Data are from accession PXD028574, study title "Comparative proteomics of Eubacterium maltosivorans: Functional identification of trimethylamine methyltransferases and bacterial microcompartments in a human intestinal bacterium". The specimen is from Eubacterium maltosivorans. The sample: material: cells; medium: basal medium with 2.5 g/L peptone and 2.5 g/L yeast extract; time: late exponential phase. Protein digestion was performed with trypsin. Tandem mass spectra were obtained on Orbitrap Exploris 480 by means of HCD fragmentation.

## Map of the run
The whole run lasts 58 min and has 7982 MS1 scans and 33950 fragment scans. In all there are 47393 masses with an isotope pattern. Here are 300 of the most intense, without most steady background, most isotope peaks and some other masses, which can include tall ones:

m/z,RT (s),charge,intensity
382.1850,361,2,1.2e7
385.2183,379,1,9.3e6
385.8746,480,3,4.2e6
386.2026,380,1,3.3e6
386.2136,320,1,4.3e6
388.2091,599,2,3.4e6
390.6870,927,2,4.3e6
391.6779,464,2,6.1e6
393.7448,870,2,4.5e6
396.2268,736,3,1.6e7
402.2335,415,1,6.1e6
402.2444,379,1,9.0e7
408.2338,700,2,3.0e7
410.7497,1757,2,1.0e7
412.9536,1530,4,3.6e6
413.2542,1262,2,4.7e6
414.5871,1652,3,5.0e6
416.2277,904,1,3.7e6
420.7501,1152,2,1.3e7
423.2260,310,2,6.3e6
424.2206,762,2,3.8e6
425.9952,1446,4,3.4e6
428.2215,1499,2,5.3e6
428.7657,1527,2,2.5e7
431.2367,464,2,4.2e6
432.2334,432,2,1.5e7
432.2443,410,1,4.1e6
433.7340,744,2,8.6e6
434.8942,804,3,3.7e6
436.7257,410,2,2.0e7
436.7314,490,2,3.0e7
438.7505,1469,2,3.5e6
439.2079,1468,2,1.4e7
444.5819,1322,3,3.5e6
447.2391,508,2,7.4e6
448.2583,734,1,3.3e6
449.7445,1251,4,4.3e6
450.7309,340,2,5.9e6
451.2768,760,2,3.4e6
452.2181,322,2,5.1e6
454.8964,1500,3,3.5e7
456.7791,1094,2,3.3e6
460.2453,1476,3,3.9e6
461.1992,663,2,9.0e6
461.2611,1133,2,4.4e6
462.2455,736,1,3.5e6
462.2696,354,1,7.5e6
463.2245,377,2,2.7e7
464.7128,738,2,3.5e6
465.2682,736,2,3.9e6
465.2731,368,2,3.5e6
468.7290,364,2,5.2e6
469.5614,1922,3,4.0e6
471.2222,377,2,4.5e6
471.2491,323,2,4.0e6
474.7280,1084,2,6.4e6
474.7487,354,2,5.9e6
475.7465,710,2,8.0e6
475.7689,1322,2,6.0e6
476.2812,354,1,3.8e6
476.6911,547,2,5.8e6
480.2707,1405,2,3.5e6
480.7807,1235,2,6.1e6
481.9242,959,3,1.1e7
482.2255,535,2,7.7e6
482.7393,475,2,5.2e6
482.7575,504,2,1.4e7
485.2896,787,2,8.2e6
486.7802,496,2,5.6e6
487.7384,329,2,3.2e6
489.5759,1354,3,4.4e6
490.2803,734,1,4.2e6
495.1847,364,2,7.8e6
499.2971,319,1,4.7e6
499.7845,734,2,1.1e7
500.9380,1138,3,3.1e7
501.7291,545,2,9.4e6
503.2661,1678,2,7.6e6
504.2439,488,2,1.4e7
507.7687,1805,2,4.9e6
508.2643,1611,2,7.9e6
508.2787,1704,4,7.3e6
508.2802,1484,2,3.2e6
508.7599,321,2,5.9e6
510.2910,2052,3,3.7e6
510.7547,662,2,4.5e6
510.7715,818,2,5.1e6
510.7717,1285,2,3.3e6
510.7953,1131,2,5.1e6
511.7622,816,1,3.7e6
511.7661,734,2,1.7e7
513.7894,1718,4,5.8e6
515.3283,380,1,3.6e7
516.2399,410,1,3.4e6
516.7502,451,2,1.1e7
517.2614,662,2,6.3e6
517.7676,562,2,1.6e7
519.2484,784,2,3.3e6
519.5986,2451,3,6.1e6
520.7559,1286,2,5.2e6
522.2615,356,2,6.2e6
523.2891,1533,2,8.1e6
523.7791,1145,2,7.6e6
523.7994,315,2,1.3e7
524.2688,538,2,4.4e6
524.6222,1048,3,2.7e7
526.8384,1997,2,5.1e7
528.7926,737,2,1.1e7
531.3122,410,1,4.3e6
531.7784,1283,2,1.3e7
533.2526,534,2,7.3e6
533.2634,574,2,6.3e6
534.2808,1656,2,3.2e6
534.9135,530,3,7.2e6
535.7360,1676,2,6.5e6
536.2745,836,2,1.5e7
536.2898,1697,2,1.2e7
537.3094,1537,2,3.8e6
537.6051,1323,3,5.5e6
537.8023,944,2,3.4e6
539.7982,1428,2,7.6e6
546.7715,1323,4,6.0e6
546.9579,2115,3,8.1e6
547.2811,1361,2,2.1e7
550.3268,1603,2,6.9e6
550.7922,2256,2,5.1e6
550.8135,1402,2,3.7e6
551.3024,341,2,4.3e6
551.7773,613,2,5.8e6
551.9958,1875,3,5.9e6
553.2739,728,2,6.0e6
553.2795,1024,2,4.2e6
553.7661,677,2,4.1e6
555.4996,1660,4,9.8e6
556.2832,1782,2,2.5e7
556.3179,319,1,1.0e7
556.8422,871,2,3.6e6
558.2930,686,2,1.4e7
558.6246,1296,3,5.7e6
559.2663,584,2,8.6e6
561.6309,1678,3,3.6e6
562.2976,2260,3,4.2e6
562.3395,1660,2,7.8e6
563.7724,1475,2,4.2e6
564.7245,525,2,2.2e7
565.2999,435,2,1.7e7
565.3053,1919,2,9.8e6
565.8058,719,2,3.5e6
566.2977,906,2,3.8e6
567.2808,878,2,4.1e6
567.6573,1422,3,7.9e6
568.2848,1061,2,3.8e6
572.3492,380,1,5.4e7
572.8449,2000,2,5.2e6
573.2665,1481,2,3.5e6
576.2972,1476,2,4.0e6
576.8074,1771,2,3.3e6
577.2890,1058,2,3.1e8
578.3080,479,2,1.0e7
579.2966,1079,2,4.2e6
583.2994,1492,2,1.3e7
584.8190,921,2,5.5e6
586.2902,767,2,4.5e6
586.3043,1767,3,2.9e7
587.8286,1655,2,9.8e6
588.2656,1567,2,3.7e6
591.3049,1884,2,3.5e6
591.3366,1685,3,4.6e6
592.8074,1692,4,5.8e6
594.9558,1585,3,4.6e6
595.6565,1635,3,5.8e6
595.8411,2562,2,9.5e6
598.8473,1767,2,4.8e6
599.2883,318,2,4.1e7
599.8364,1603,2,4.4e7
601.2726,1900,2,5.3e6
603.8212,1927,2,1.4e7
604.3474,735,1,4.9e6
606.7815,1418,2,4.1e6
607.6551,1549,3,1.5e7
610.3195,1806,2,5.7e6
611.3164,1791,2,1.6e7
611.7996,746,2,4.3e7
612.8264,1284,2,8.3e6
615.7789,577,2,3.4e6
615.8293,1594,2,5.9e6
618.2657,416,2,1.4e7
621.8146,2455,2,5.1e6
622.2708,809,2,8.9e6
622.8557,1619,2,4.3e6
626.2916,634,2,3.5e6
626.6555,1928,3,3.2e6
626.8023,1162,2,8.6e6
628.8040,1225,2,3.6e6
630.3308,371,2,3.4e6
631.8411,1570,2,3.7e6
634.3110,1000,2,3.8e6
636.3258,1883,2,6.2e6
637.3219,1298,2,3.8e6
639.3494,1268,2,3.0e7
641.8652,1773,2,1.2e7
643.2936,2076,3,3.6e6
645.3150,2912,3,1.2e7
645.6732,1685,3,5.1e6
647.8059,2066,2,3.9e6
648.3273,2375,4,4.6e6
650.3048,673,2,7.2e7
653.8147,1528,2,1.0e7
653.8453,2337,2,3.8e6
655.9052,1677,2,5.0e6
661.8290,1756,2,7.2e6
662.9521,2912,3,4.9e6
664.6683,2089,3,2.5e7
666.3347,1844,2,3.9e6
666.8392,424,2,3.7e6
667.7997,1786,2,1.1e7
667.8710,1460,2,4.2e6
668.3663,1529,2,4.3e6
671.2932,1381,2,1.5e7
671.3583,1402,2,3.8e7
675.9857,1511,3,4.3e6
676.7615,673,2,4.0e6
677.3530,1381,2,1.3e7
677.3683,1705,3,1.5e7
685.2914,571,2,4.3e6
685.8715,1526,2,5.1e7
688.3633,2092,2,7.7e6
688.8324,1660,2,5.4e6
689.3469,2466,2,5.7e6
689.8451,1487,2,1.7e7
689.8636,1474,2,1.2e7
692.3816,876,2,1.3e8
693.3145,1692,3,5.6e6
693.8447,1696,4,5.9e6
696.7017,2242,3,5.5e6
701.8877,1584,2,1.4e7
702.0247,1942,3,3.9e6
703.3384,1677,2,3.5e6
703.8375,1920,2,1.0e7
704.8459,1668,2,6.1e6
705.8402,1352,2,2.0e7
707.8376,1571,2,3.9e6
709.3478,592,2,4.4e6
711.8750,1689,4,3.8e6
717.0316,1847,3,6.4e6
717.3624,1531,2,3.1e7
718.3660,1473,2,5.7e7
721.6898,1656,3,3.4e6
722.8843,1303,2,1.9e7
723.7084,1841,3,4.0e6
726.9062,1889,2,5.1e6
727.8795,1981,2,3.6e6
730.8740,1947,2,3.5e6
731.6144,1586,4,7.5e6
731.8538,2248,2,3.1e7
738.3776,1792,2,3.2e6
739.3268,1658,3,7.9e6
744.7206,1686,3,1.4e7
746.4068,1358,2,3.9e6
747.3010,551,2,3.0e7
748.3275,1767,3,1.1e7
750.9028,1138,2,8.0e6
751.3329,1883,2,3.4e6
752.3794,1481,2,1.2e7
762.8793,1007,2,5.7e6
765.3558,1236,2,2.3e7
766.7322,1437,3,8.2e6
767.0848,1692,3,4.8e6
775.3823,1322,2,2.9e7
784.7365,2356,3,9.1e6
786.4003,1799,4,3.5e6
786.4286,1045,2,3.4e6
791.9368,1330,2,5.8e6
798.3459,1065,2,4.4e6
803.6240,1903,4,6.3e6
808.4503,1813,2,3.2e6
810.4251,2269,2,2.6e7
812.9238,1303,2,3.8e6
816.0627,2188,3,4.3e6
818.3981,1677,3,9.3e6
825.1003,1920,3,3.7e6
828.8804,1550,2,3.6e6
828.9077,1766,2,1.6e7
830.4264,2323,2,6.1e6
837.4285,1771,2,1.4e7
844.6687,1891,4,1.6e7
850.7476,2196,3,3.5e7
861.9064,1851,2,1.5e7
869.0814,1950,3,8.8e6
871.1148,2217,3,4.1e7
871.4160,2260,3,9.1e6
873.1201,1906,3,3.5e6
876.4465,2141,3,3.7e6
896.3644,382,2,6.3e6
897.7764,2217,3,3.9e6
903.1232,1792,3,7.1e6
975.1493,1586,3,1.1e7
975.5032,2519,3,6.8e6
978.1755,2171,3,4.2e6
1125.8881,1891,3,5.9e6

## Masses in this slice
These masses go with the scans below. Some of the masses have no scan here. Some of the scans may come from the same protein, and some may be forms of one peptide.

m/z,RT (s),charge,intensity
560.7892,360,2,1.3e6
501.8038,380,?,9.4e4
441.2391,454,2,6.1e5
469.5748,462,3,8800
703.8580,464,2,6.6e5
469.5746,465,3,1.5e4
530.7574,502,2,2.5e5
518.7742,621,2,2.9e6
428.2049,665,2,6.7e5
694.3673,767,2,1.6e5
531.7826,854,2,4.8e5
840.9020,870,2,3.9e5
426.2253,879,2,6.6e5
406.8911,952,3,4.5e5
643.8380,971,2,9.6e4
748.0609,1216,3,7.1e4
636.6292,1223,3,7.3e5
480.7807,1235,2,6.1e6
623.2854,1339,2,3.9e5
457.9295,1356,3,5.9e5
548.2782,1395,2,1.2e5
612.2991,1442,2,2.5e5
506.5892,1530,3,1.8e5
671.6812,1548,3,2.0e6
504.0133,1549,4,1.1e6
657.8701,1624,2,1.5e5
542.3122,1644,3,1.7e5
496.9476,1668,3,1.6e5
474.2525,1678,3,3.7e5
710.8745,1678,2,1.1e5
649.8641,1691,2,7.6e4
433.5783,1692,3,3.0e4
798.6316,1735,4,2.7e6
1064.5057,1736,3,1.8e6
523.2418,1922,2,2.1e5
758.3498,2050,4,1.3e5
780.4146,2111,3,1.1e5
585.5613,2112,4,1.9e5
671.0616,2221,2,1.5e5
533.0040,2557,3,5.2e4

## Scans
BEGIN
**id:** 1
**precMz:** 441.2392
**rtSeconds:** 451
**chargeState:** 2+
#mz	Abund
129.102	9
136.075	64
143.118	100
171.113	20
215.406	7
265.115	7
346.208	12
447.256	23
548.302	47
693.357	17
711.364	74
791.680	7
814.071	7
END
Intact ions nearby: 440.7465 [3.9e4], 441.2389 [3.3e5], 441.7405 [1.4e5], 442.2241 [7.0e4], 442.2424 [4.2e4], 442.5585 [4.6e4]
Assignments: 346.208 = y3, 447.256 = y4, 548.302 = y5, 711.364 = y6, 171.113 = b2, 129.102 = y1-H2O, 693.357 = y6-H2O, 143.118 = a2, 136.075 = imm. Y
Proposed sequence: GLYTTAQK, probability 0.99
Source protein: Glutamate/gamma-aminobutyrate antiporter (gadC, A0A4P9CEC9)

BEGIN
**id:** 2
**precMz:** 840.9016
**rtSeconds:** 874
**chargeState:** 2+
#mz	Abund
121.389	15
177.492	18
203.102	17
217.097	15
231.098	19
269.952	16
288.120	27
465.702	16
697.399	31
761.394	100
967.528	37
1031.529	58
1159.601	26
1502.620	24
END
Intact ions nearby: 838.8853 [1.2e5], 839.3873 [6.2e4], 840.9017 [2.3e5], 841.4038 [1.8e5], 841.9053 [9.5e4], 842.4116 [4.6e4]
Assignments: 761.394 = y6, 1031.529 = y9, 1159.601 = y10, 231.098 = b2, 288.120 = b3, 697.399 = y6-CH4SO, 967.528 = y9-CH4SO, 203.102 = a2
Proposed sequence: TEGYAQGNVPM[Oxidation]QTLR, probability 0.90
Source protein: Small ribosomal subunit protein uS3 (rpsC, A0A4P9C8C9)

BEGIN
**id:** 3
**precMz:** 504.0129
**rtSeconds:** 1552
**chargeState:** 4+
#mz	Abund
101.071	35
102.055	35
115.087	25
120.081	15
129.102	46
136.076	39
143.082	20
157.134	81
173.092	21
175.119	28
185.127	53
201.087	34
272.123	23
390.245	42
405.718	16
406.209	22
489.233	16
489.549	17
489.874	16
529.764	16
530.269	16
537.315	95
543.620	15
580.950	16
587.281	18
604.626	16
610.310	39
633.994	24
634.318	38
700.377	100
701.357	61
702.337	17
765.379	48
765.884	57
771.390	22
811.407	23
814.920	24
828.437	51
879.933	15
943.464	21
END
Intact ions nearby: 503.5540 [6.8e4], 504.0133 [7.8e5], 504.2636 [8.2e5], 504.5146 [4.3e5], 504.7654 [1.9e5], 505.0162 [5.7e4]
Assignments: 175.119 = y1, 390.245 = y3, 537.315 = y4, 700.377 = y5, 828.437 = y6, 529.764 = y8²⁺, 587.281 = y9²⁺, 765.379 = y12²⁺, 814.920 = y13²⁺, 543.620 = y13³⁺, 610.310 = y15³⁺, 633.994 = y16³⁺, 185.127 = b2, 811.407 = y6-NH3, 405.718 = y6-H2O²⁺, 406.209 = y6-NH3²⁺, 157.134 = a2, 115.087 = internal AA-CO, 143.082 = internal AA, 173.092 = internal AE-CO, 201.087 = internal AE, 272.123 = internal AAE, 101.071 = imm. Q, 102.055 = imm. E, 120.081 = imm. F, 136.076 = imm. Y, 530.269 = y8²⁺ 13C, 765.884 = y12²⁺ 13C
Proposed sequence: LAAEVKDLDTEQYFSKR, probability 0.99
Source protein: 3-oxoacyl-[acyl-carrier-protein] synthase 2 (fabF, A0A4P9C408)

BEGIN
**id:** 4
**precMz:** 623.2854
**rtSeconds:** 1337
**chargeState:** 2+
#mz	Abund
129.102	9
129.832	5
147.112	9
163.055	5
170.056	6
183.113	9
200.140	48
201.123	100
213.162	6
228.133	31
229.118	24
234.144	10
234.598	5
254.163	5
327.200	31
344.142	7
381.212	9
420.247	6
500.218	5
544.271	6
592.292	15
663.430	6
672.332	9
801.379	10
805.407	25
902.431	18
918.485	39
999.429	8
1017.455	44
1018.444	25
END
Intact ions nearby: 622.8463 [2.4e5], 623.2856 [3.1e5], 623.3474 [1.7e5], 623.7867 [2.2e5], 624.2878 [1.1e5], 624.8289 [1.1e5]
Assignments: 147.112 = y1, 234.144 = y2, 381.212 = y3, 544.271 = y4, 672.332 = y5, 801.379 = y6, 902.431 = y7, 1017.455 = y8, 229.118 = b2, 344.142 = b3, 129.102 = y1-H2O, 999.429 = y8-H2O, 500.218 = y8-H2O²⁺, 201.123 = a2
Proposed sequence: DLDTEQYFSK, probability 0.99
Source protein: 3-oxoacyl-[acyl-carrier-protein] synthase 2 (fabF, A0A4P9C408)
Likely co-fragmented peptide: NLVLNVGDSSVK (2+, m/z 622.84): 228.133 = b2, 327.200 = b3, 420.247 = y4, 592.292 = y6, 805.407 = y8, 918.485 = y9

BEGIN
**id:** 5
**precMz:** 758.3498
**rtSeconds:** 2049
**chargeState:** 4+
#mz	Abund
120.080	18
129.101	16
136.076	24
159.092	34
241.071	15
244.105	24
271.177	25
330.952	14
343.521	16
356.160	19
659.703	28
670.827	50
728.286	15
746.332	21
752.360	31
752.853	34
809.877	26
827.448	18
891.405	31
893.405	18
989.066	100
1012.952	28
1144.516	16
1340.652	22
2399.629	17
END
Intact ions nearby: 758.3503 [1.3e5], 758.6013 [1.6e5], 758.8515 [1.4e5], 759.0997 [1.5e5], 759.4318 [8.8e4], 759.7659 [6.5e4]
Assignments: 1144.516 = y9, 1340.652 = y11, 670.827 = y11²⁺, 752.360 = y12²⁺, 809.877 = y13²⁺, 891.405 = y14²⁺, 1012.952 = y16²⁺, 746.332 = b8, 893.405 = b9, 120.080 = imm. F, 136.076 = imm. Y, 159.092 = imm. W
Proposed sequence: EKTGAGSDFLGWYDYPVAYDKEEYAR, probability 0.90
Source protein: Glucose-6-phosphate isomerase (pgi, A0A4V1GLI7)

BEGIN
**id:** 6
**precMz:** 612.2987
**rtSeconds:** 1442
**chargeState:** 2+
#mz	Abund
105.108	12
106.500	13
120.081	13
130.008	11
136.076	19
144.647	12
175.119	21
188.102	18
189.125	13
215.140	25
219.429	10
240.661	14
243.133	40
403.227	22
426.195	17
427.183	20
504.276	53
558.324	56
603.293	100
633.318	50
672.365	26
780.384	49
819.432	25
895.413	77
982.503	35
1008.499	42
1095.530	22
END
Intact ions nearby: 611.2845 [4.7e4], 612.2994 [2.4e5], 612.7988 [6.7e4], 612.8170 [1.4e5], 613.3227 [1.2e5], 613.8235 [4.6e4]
Assignments: 175.119 = y1, 403.227 = y3, 504.276 = y4, 633.318 = y5, 780.384 = y6, 895.413 = y7, 1008.499 = y8, 1095.530 = y9, 426.195 = b4-H2O, 427.183 = b4-NH3, 188.102 = a2, 603.293 = precursor-H2O²⁺, 215.140 = internal TI, 120.081 = imm. F
Proposed sequence: QSLDFETIDR, probability 0.99
Source protein: Radical SAM protein (CPZ25_007515, A0A4P9C6Y1)
Likely co-fragmented peptide: LEYFNPAGSVK (2+, m/z 612.82): 243.133 = b2, 558.324 = y6, 672.365 = y7, 819.432 = y8, 982.503 = y9

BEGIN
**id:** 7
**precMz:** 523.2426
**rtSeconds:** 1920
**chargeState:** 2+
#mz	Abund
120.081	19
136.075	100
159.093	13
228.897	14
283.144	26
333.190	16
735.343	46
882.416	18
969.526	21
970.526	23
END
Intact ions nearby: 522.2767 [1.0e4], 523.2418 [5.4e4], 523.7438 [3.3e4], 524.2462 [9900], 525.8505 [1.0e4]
Assignments: 333.190 = y2, 735.343 = y5, 882.416 = y6, 283.144 = a2, 120.081 = imm. F, 136.075 = imm. Y, 159.093 = imm. W
Proposed sequence: YFSEWWK, probability 0.98
Source protein: Glucose-6-phosphate isomerase (pgi, A0A4V1GLI7)

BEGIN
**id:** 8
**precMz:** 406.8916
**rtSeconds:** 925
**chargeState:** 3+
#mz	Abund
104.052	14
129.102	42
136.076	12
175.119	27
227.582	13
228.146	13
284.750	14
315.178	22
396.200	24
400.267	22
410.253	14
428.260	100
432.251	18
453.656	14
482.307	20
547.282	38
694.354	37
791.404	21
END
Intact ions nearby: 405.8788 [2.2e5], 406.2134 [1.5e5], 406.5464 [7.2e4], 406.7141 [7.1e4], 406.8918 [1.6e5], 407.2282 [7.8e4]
Assignments: 175.119 = y1, 432.251 = y3, 547.282 = y4, 694.354 = y5, 791.404 = y6, 396.200 = y6²⁺, 228.146 = b2, 315.178 = b3, 428.260 = b4, 410.253 = b4-H2O, 400.267 = a4
Proposed sequence: RASIPFDKER, probability 0.99
Source protein: 3-oxoacyl-[acyl-carrier-protein] synthase 2 (fabF, A0A4P9C408)

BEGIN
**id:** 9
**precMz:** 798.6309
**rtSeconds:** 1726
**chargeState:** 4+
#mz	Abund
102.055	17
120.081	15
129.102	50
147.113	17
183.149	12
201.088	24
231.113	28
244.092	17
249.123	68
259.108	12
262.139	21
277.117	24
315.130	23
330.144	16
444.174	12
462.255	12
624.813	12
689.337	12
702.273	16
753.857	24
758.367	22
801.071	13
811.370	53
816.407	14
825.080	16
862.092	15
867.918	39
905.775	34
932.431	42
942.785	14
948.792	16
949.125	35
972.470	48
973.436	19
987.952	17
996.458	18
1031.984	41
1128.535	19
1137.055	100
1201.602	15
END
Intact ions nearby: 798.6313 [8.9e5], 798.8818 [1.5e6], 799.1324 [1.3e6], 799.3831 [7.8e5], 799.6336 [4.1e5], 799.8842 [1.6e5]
Assignments: 147.113 = y1, 262.139 = y2, 462.255 = y4, 816.407 = y7, 624.813 = y10²⁺, 689.337 = y11²⁺, 753.857 = y12²⁺, 811.370 = y13²⁺, 867.918 = y14²⁺, 932.431 = y15²⁺, 996.458 = y16²⁺, 1031.984 = y17²⁺, 1137.055 = y19²⁺, 758.367 = y19³⁺, 801.071 = y20³⁺, 905.775 = y23³⁺, 948.792 = y24³⁺, 972.470 = y25³⁺, 277.117 = b2, 129.102 = y1-H2O, 987.952 = y16-NH3²⁺, 1128.535 = y19-NH3²⁺, 259.108 = b2-H2O, 330.144 = b3-H2O, 702.273 = b6-H2O, 102.055 = a1, 249.123 = a2, 201.088 = internal AE, 244.092 = internal EN, 315.130 = internal AEN, 444.174 = internal AENE, 120.081 = imm. F, 949.125 = y24³⁺ 13C
Proposed sequence: EFAENEAKPIAQEIDEEERFPQETVDK, probability 0.99
Source protein: Acyl-CoA dehydrogenase (CPZ25_015210, A0A4P9CAK9)

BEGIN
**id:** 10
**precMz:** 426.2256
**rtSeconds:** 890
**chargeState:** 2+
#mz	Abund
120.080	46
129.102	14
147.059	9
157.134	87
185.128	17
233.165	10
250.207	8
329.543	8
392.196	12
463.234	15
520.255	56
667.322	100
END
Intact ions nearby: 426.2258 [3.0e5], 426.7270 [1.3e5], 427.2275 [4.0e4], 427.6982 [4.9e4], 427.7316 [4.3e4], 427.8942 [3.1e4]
Assignments: 392.196 = y3, 463.234 = y4, 520.255 = y5, 667.322 = y6, 185.128 = b2, 129.102 = y1-H2O, 157.134 = a2, 120.080 = imm. F
Proposed sequence: ALFGAC[Propionamide]AK, probability 0.75
Source protein: 3-oxoacyl-[acyl-carrier-protein] synthase 2 (fabF, A0A4P9C408), if the peptide is right

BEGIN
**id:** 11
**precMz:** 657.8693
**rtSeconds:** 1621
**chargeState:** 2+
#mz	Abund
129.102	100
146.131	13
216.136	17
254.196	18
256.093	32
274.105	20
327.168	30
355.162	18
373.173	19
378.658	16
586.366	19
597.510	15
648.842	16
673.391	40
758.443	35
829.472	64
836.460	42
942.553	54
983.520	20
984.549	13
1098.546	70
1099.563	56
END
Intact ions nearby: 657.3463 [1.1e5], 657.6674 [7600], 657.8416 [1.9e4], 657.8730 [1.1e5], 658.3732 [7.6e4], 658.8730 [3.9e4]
Assignments: 758.443 = y7, 829.472 = y8, 942.553 = y9, 274.105 = b3, 373.173 = b4, 129.102 = y1-H2O, 256.093 = b3-H2O, 355.162 = b4-H2O
Proposed sequence: ADSVIAENIAAIK, probability 0.90
Source protein: Pyridoxal phosphate homeostasis protein (CPZ25_006770, A0A4P9C6D7)

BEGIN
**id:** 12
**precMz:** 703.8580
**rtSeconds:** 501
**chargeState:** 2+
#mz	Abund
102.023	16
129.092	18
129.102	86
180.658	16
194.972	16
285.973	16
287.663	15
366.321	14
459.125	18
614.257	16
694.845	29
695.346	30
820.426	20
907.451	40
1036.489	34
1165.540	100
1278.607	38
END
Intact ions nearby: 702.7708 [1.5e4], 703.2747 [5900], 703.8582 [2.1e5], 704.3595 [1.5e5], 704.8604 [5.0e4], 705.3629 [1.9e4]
Assignments: 820.426 = y7, 907.451 = y8, 1036.489 = y9, 1165.540 = y10, 1278.607 = y11, 694.845 = precursor-H2O²⁺, 695.346 = precursor-NH3²⁺
Proposed sequence: KIEESTETLNSR, probability 0.90
Source protein: 3-oxoacyl-[acyl-carrier-protein] synthase 2 (fabF, A0A4P9C408)

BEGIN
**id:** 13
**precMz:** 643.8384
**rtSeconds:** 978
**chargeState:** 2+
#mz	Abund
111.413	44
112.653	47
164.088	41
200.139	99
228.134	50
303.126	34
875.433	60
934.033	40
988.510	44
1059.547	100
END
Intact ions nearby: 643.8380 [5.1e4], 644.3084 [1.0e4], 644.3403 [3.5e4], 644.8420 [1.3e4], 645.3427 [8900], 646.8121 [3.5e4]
Assignments: 875.433 = y7, 988.510 = y8, 1059.547 = y9, 228.134 = b2, 200.139 = a2
Proposed sequence: NIAISNEQIER, probability 0.90
Source protein: Glutamine synthetase (CPZ25_011200, A0A4P9CAY2)

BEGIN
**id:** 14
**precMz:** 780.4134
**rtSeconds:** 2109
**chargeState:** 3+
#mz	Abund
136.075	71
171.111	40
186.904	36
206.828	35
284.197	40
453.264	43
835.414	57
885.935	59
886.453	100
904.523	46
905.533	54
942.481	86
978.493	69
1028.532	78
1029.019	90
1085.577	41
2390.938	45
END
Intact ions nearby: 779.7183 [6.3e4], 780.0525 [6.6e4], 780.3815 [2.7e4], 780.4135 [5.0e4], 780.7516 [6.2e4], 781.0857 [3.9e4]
Assignments: 835.414 = y14²⁺, 885.935 = y15²⁺, 942.481 = y16²⁺, 1028.532 = y18²⁺, 171.111 = b2, 284.197 = b3
Proposed sequence: AVITALTSTFFNEETDRKAPK, probability 0.90
Source protein: Glucose-6-phosphate isomerase (pgi, A0A4V1GLI7)

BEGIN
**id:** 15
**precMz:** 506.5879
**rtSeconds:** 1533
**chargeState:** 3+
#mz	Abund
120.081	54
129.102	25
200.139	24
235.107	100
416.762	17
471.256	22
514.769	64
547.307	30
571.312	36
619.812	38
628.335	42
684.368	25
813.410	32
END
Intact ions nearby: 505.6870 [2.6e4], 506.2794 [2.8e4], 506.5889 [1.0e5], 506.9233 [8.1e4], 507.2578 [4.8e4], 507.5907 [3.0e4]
Assignments: 547.307 = y4, 684.368 = y5, 813.410 = y6, 471.256 = y7²⁺, 514.769 = y8²⁺, 571.312 = y9²⁺, 628.335 = y10²⁺, 619.812 = y10-NH3²⁺, 235.107 = a2, 120.081 = imm. F
Proposed sequence: DFNLSKEHQMLR, probability 0.99
Source protein: Acyl-CoA dehydrogenase (CPZ25_015210, A0A4P9CAK9)

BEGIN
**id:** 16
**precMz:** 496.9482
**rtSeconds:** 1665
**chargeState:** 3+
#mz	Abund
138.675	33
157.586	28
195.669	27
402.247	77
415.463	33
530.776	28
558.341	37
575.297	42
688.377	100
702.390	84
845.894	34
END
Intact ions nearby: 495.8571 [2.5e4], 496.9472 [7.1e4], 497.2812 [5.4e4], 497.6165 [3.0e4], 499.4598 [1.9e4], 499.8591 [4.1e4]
Assignments: 402.247 = y4, 558.341 = y6, 702.390 = y8, 575.297 = b5, 688.377 = b6
Proposed sequence: DRFGVIVGSGVGGLR, probability 0.90
Source protein: 3-oxoacyl-[acyl-carrier-protein] synthase 2 (fabF, A0A4P9C408)

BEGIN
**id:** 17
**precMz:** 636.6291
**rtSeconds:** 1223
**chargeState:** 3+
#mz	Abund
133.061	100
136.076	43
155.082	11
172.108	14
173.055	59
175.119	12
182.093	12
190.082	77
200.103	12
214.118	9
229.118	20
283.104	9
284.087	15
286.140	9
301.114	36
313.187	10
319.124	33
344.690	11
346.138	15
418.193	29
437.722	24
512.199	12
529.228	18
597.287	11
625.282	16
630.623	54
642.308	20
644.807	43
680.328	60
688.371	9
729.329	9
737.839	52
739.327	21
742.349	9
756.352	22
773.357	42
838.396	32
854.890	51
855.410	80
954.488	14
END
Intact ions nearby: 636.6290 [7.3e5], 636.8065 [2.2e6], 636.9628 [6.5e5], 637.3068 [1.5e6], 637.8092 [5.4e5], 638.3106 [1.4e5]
Assignments: 175.119 = y1, 688.371 = y5, 344.690 = y5²⁺, 437.722 = y7²⁺, 644.807 = y11²⁺, 680.328 = y12²⁺, 737.839 = y13²⁺, 773.357 = y14²⁺, 854.890 = y15²⁺, 200.103 = b2, 729.329 = y13-NH3²⁺, 182.093 = b2-H2O, 346.138 = b3-NH3, 172.108 = a2, 630.623 = precursor-H2O³⁺, 229.118 = internal DI, 136.076 = imm. Y
Proposed sequence: QAYADAGLEDADIERDR, probability 0.99
Source protein: 3-oxoacyl-[acyl-carrier-protein] synthase 2 (fabF, A0A4P9C408)

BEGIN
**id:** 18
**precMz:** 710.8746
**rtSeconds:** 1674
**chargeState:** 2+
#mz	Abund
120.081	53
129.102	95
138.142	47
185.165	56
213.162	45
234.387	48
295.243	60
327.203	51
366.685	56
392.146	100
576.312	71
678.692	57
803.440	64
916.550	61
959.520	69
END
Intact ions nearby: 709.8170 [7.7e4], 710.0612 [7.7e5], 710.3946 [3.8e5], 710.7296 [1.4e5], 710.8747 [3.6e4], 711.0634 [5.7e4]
Assignments: 576.312 = y5, 803.440 = y7, 392.146 = b3, 129.102 = y1-H2O, 120.081 = imm. F
Proposed sequence: FEDLLNLDSARK, probability 0.90
Source protein: Adenylosuccinate synthetase (purA, A0A4P9C7V0)

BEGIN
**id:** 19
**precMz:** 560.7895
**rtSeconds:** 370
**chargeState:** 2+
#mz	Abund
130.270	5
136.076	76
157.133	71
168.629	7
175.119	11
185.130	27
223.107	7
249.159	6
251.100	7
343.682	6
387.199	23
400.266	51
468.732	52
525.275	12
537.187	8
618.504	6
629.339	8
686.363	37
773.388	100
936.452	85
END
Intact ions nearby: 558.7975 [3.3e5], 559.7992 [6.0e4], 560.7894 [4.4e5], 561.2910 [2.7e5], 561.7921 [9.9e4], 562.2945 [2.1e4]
Assignments: 175.119 = y1, 400.266 = y3, 629.339 = y5, 686.363 = y6, 343.682 = y6²⁺, 773.388 = y7, 387.199 = y7²⁺, 936.452 = y8, 468.732 = y8²⁺, 525.275 = y9²⁺, 185.130 = b2, 157.133 = a2, 223.107 = internal YS-CO, 251.100 = internal YS, 136.076 = imm. Y
Proposed sequence: ALYSGNDPKR, probability 0.99
Source protein: 3-oxoacyl-[acyl-carrier-protein] synthase 2 (fabF, A0A4P9C408)

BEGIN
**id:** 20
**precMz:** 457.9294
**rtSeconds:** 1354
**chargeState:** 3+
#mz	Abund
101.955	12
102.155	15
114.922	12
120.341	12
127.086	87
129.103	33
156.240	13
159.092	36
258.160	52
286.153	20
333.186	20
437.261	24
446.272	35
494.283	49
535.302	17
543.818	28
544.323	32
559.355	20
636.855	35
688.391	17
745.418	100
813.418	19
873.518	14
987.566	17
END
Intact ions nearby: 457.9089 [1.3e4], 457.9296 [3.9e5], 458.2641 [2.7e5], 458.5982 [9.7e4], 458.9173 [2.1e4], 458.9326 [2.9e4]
Assignments: 333.186 = y3, 446.272 = y4, 559.355 = y5, 688.391 = y6, 745.418 = y7, 873.518 = y8, 437.261 = y8²⁺, 987.566 = y9, 494.283 = y9²⁺, 543.818 = y10²⁺, 636.855 = y11²⁺, 286.153 = b2, 813.418 = b7, 535.302 = y10-NH3²⁺, 258.160 = a2, 159.092 = imm. W, 544.323 = y10²⁺ 13C
Proposed sequence: VWVNKGEILTGR, probability 0.99
Source protein: Small ribosomal subunit protein uS3 (rpsC, A0A4P9C8C9)

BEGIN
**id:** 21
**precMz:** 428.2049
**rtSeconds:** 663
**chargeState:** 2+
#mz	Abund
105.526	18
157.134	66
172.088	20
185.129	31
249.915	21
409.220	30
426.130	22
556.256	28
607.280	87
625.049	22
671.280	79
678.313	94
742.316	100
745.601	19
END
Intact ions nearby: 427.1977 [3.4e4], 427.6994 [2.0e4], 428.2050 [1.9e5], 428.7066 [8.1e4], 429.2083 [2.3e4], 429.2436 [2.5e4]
Assignments: 409.220 = y3, 556.256 = y4, 671.280 = y5, 742.316 = y6, 185.129 = b2, 607.280 = y5-CH4SO, 157.134 = a2, 426.130 = internal DM[Oxidation]Y
Proposed sequence: LADM[Oxidation]YAR, probability 0.99
Source protein: Acyl-CoA dehydrogenase (CPZ25_015210, A0A4P9CAK9)

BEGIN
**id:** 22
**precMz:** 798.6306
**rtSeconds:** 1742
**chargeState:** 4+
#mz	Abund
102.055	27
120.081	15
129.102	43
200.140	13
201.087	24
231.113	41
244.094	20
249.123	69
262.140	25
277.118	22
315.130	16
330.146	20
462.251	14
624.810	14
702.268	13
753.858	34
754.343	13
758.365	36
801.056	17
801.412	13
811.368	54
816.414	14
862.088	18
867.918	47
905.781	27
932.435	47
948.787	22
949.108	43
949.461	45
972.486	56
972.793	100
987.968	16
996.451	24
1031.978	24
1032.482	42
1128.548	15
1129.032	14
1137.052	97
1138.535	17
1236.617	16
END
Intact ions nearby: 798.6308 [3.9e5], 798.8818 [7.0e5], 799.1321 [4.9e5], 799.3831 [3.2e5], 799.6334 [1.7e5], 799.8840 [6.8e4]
The same precursor as scan 9 and at about the same time. The peaks in common include that scan's y16²⁺, y17²⁺, y19²⁺, y19³⁺, y20³⁺, y23³⁺, y24³⁺ and y25³⁺.
Assignments: 262.140 = y2, 462.251 = y4, 816.414 = y7, 624.810 = y10²⁺, 753.858 = y12²⁺, 811.368 = y13²⁺, 867.918 = y14²⁺, 932.435 = y15²⁺, 996.451 = y16²⁺, 1031.978 = y17²⁺, 1137.052 = y19²⁺, 758.365 = y19³⁺, 801.056 = y20³⁺, 1236.617 = y21²⁺, 905.781 = y23³⁺, 948.787 = y24³⁺, 972.486 = y25³⁺, 277.118 = b2, 129.102 = y1-H2O, 987.968 = y16-NH3²⁺, 1128.548 = y19-NH3²⁺, 330.146 = b3-H2O, 702.268 = b6-H2O, 102.055 = a1, 249.123 = a2, 200.140 = internal AK, 201.087 = internal AE, 244.094 = internal EN, 315.130 = internal AEN, 120.081 = imm. F, 1032.482 = y17²⁺ 13C
Proposed sequence: EFAENEAKPIAQEIDEEERFPQETVDK, probability 0.99
Source protein: Acyl-CoA dehydrogenase (CPZ25_015210, A0A4P9CAK9)

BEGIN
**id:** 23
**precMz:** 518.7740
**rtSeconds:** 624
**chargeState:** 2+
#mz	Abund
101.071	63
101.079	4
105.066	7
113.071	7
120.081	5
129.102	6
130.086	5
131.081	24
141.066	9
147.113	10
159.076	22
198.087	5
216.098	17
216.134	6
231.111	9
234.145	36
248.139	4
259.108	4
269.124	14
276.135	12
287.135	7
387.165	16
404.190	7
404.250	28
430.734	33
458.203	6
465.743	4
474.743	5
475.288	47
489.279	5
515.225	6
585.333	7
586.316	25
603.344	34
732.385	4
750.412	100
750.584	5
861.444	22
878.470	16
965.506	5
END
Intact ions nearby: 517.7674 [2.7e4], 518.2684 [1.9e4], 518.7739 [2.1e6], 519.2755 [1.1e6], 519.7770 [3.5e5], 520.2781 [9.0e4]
Assignments: 147.113 = y1, 234.145 = y2, 404.250 = y4, 475.288 = y5, 603.344 = y6, 750.412 = y7, 878.470 = y8, 965.506 = y9, 159.076 = b2, 287.135 = b3, 129.102 = y1-H2O, 130.086 = y1-NH3, 216.134 = y2-H2O, 585.333 = y6-H2O, 586.316 = y6-NH3, 861.444 = y8-NH3, 430.734 = y8-H2O²⁺, 474.743 = y9-NH3²⁺, 141.066 = b2-H2O, 269.124 = b3-H2O, 131.081 = a2, 198.087 = internal SQ-H2O, 216.098 = internal SQ, 248.139 = internal QF-CO, 276.135 = internal QF, 404.190 = internal QFQ, 101.071 = imm. Q, 120.081 = imm. F
Proposed sequence: ASQFQAGISK, probability 0.99
Source protein: Small ribosomal subunit protein uS3 (rpsC, A0A4P9C8C9)

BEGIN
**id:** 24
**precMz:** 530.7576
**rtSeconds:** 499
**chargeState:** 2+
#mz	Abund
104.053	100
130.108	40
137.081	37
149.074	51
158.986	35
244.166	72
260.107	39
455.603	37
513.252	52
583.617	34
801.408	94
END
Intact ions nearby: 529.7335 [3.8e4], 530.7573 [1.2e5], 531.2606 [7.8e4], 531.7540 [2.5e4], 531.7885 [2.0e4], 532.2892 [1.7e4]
Assignments: 244.166 = y2, 801.408 = y7, 260.107 = b2, 104.053 = imm. M
Proposed sequence: MQNTNDIPK, probability 0.90
Source protein: pyridoxal kinase (CPZ25_004070, A0A4P9C5A3)

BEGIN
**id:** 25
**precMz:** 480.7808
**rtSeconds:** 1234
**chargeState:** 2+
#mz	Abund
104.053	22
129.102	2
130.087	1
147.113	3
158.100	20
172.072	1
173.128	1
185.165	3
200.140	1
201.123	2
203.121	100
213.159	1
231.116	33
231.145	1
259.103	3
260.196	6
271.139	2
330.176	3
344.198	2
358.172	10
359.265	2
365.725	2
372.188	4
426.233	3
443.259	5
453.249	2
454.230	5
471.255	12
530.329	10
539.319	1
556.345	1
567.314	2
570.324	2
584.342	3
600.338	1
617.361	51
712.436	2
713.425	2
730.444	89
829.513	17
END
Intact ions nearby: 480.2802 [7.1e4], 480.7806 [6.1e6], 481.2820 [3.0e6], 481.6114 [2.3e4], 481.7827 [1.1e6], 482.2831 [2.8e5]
Assignments: 147.113 = y1, 260.196 = y2, 359.265 = y3, 530.329 = y5, 617.361 = y6, 730.444 = y7, 365.725 = y7²⁺, 829.513 = y8, 231.116 = b2, 344.198 = b3, 129.102 = y1-H2O, 130.087 = y1-NH3, 600.338 = y6-NH3, 712.436 = y7-H2O, 713.425 = y7-NH3, 203.121 = a2, 172.072 = internal GN, 173.128 = internal IS-CO, 185.165 = internal VI-CO, 201.123 = internal IS, 213.159 = internal VI, 259.103 = internal SGN, 271.139 = internal GNV, 358.172 = internal SGNV, 372.188 = internal ISGN, 104.053 = imm. M
Proposed sequence: MVISGNVLK, probability 0.99
Source protein: Acyl-CoA dehydrogenase (CPZ25_015210, A0A4P9CAK9)

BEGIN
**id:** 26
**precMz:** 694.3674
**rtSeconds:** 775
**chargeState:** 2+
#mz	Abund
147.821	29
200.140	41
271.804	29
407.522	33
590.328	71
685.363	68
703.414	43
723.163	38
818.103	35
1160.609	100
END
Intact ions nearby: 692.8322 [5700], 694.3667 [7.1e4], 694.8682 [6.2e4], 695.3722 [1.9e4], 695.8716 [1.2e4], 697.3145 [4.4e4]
Assignments: 590.328 = y6, 703.414 = y7, 1160.609 = y11, 200.140 = a2, 685.363 = precursor-H2O²⁺
Proposed sequence: QVTNNQLGTGSLR, probability 0.90
Source protein: Hydroxyethylthiazole kinase (thiM, A0A4P9C6E6)

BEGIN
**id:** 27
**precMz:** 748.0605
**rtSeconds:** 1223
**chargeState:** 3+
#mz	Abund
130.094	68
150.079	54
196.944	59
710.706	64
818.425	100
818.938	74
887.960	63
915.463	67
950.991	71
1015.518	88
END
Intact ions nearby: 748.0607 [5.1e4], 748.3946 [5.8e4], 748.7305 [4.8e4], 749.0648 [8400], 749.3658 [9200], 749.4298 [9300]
Assignments: 818.425 = y15²⁺, 915.463 = y17²⁺, 950.991 = y18²⁺, 1015.518 = y19²⁺
Proposed sequence: LVEAGHDVAAVVAQPDRPNQR, probability 0.60
Source protein: Methionyl-tRNA formyltransferase (fmt, A0A4V1GLU7), if the peptide is right

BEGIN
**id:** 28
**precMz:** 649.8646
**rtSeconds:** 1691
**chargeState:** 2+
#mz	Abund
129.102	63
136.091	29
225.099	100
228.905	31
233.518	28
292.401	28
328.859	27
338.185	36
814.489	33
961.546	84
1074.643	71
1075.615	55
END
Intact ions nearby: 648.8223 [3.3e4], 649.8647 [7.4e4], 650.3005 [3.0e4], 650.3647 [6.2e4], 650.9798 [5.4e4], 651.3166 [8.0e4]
Assignments: 814.489 = y7, 961.546 = y8, 1074.643 = y9, 225.099 = b2, 338.185 = b3
Proposed sequence: SHLFEQVGLIR, probability 0.90
Source protein: Ribosomal protein uS12 methylthiotransferase RimO (rimO, A0A4V1GLM5)

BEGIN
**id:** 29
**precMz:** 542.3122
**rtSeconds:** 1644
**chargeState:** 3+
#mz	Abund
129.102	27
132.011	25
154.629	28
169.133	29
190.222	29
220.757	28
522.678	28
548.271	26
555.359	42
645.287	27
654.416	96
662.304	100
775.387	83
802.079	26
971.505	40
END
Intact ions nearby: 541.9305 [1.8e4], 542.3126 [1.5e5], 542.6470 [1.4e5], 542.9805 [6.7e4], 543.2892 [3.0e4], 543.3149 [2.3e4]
Assignments: 662.304 = y5, 775.387 = y6, 971.505 = y8, 555.359 = b5, 654.416 = b6, 645.287 = y5-NH3
Proposed sequence: KLEAIVPVINNQMR, probability 0.90
Source protein: Adenylosuccinate synthetase (purA, A0A4P9C7V0)

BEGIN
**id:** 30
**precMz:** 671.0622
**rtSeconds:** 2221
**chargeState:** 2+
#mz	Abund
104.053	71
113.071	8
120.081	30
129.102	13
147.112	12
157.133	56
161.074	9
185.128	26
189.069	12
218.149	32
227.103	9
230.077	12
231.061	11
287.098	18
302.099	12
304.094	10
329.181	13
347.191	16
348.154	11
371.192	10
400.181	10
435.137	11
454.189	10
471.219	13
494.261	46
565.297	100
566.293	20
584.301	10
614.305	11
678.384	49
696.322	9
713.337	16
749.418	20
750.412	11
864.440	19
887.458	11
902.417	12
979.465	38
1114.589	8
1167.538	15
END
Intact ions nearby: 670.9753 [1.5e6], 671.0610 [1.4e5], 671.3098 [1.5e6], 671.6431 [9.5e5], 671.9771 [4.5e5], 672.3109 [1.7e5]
Assignments: -
Proposed sequence: not identified
Some peaks fit a peptide that may have been co-isolated: AINDGLEMGMDDAIAFEAK (3+, m/z 670.98): 147.112 = y1, 185.128 = b2, 218.149 = y2, 347.191 = y3, 471.219 = b5, 494.261 = y4, 565.297 = y5, 584.301 = b6, 678.384 = y6, 749.418 = y7, 864.440 = y8, 1167.538 = y11

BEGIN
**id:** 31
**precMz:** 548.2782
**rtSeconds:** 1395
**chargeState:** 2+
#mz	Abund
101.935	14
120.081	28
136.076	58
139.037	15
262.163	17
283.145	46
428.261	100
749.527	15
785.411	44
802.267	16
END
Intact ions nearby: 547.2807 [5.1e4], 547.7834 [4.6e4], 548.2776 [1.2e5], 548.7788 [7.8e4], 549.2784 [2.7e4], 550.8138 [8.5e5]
Assignments: 428.261 = y4, 785.411 = y7, 283.145 = a2, 120.081 = imm. F, 136.076 = imm. Y
Proposed sequence: FYELDPGVR, probability 0.90
Source protein: Radical SAM protein (CPZ25_007515, A0A4P9C6Y1)

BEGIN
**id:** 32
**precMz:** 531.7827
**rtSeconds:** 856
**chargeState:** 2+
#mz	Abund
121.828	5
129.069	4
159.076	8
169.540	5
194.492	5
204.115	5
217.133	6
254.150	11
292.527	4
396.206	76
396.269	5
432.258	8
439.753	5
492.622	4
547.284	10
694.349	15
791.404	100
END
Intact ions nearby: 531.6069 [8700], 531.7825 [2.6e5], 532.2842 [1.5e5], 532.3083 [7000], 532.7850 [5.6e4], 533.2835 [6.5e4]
Relative to scan 8, the neutral mass is about 156.10 Da lighter. The peaks in common include that scan's y3, y4, y5, y6 and y6²⁺. Moved by the same mass: scan 8's b3 to 159.076 (b2 here).
Assignments: 432.258 = y3, 547.284 = y4, 694.349 = y5, 791.404 = y6, 396.206 = y6²⁺, 159.076 = b2, 254.150 = b3-H2O
Proposed sequence: ASIPFDKER, probability 0.99
Source protein: 3-oxoacyl-[acyl-carrier-protein] synthase 2 (fabF, A0A4P9C408)

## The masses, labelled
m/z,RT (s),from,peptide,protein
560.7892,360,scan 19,ALYSGNDPKR,fabF
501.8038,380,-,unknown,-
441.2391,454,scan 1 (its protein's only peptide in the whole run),GLYTTAQK,gadC (rests on one peptide)
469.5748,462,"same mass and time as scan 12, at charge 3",KIEESTETLNSR,fabF
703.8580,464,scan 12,KIEESTETLNSR,fabF
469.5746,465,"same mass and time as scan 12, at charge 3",KIEESTETLNSR,fabF
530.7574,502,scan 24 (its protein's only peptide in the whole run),MQNTNDIPK,pyridoxal kinase (A0A4P9C5A3) (rests on one peptide)
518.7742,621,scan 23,ASQFQAGISK,rpsC
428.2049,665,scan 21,LADM[Oxidation]YAR,Acyl-CoA dehydrogenase (A0A4P9CAK9)
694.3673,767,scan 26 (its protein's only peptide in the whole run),QVTNNQLGTGSLR,thiM (rests on one peptide)
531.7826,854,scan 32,ASIPFDKER,fabF
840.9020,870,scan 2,TEGYAQGNVPM[Oxidation]QTLR,rpsC
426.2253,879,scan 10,ALFGAC[Propionamide]AK (uncertain),"fabF, if the peptide is right"
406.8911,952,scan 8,RASIPFDKER,fabF
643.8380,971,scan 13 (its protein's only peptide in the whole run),NIAISNEQIER,Glutamine synthetase (A0A4P9CAY2) (rests on one peptide)
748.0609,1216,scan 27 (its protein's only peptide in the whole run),LVEAGHDVAAVVAQPDRPNQR (uncertain),"fmt, if the peptide is right (rests on one peptide)"
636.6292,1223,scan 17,QAYADAGLEDADIERDR,fabF
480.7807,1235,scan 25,MVISGNVLK,Acyl-CoA dehydrogenase (A0A4P9CAK9)
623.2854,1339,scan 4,DLDTEQYFSK,fabF
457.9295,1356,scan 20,VWVNKGEILTGR,rpsC
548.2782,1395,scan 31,FYELDPGVR,Radical SAM protein (A0A4P9C6Y1)
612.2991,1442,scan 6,QSLDFETIDR,Radical SAM protein (A0A4P9C6Y1)
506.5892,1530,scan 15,DFNLSKEHQMLR,Acyl-CoA dehydrogenase (A0A4P9CAK9)
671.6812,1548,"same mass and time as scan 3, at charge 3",LAAEVKDLDTEQYFSKR,fabF
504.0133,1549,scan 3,LAAEVKDLDTEQYFSKR,fabF
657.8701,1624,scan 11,ADSVIAENIAAIK,Pyridoxal phosphate homeostasis protein (A0A4P9C6D7)
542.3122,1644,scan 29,KLEAIVPVINNQMR,purA
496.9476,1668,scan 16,DRFGVIVGSGVGGLR,fabF
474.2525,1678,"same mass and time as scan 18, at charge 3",FEDLLNLDSARK,purA
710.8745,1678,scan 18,FEDLLNLDSARK,purA
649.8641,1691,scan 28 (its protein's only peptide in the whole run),SHLFEQVGLIR,rimO (rests on one peptide)
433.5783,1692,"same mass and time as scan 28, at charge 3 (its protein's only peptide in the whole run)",SHLFEQVGLIR,rimO (rests on one peptide)
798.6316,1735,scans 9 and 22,EFAENEAKPIAQEIDEEERFPQETVDK,Acyl-CoA dehydrogenase (A0A4P9CAK9)
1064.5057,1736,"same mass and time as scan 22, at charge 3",EFAENEAKPIAQEIDEEERFPQETVDK,Acyl-CoA dehydrogenase (A0A4P9CAK9)
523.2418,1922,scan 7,YFSEWWK,pgi
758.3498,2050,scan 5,EKTGAGSDFLGWYDYPVAYDKEEYAR,pgi
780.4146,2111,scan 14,AVITALTSTFFNEETDRKAPK,pgi
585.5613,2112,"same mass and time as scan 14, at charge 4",AVITALTSTFFNEETDRKAPK,pgi
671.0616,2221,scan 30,unknown,-
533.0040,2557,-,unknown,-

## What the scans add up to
- Scans 2, 20 and 23: 3 peptides of Small ribosomal subunit protein uS3 (rpsC, A0A4P9C8C9). These scans cover residues 45-54, 165-179 and 200-211 of its 240 residues.
- Scans 3, 4, 8, 12, 16, 17, 19 and 32: 8 peptides of 3-oxoacyl-[acyl-carrier-protein] synthase 2 (fabF, A0A4P9C408). These scans cover residues 48-64, 82-123 and 206-224 of its 411 residues. Scan 10 may belong here too.
- Scans 5, 7 and 14: 3 peptides of Glucose-6-phosphate isomerase (pgi, A0A4V1GLI7). These scans cover residues 33-58, 87-107 and 274-280 of its 446 residues.
- Scans 6 and 31: 2 peptides of Radical SAM protein (CPZ25_007515, A0A4P9C6Y1). These scans cover residues 71-79 and 137-146 of its 454 residues.
- Scans 9, 15, 21, 22 and 25: 4 peptides of Acyl-CoA dehydrogenase (CPZ25_015210, A0A4P9CAK9). These scans cover residues 2-13, 18-44, 285-291 and 371-379 of its 379 residues.
- Scans 18 and 29: 2 peptides of Adenylosuccinate synthetase (purA, A0A4P9C7V0). These scans cover residues 144-169 of its 421 residues.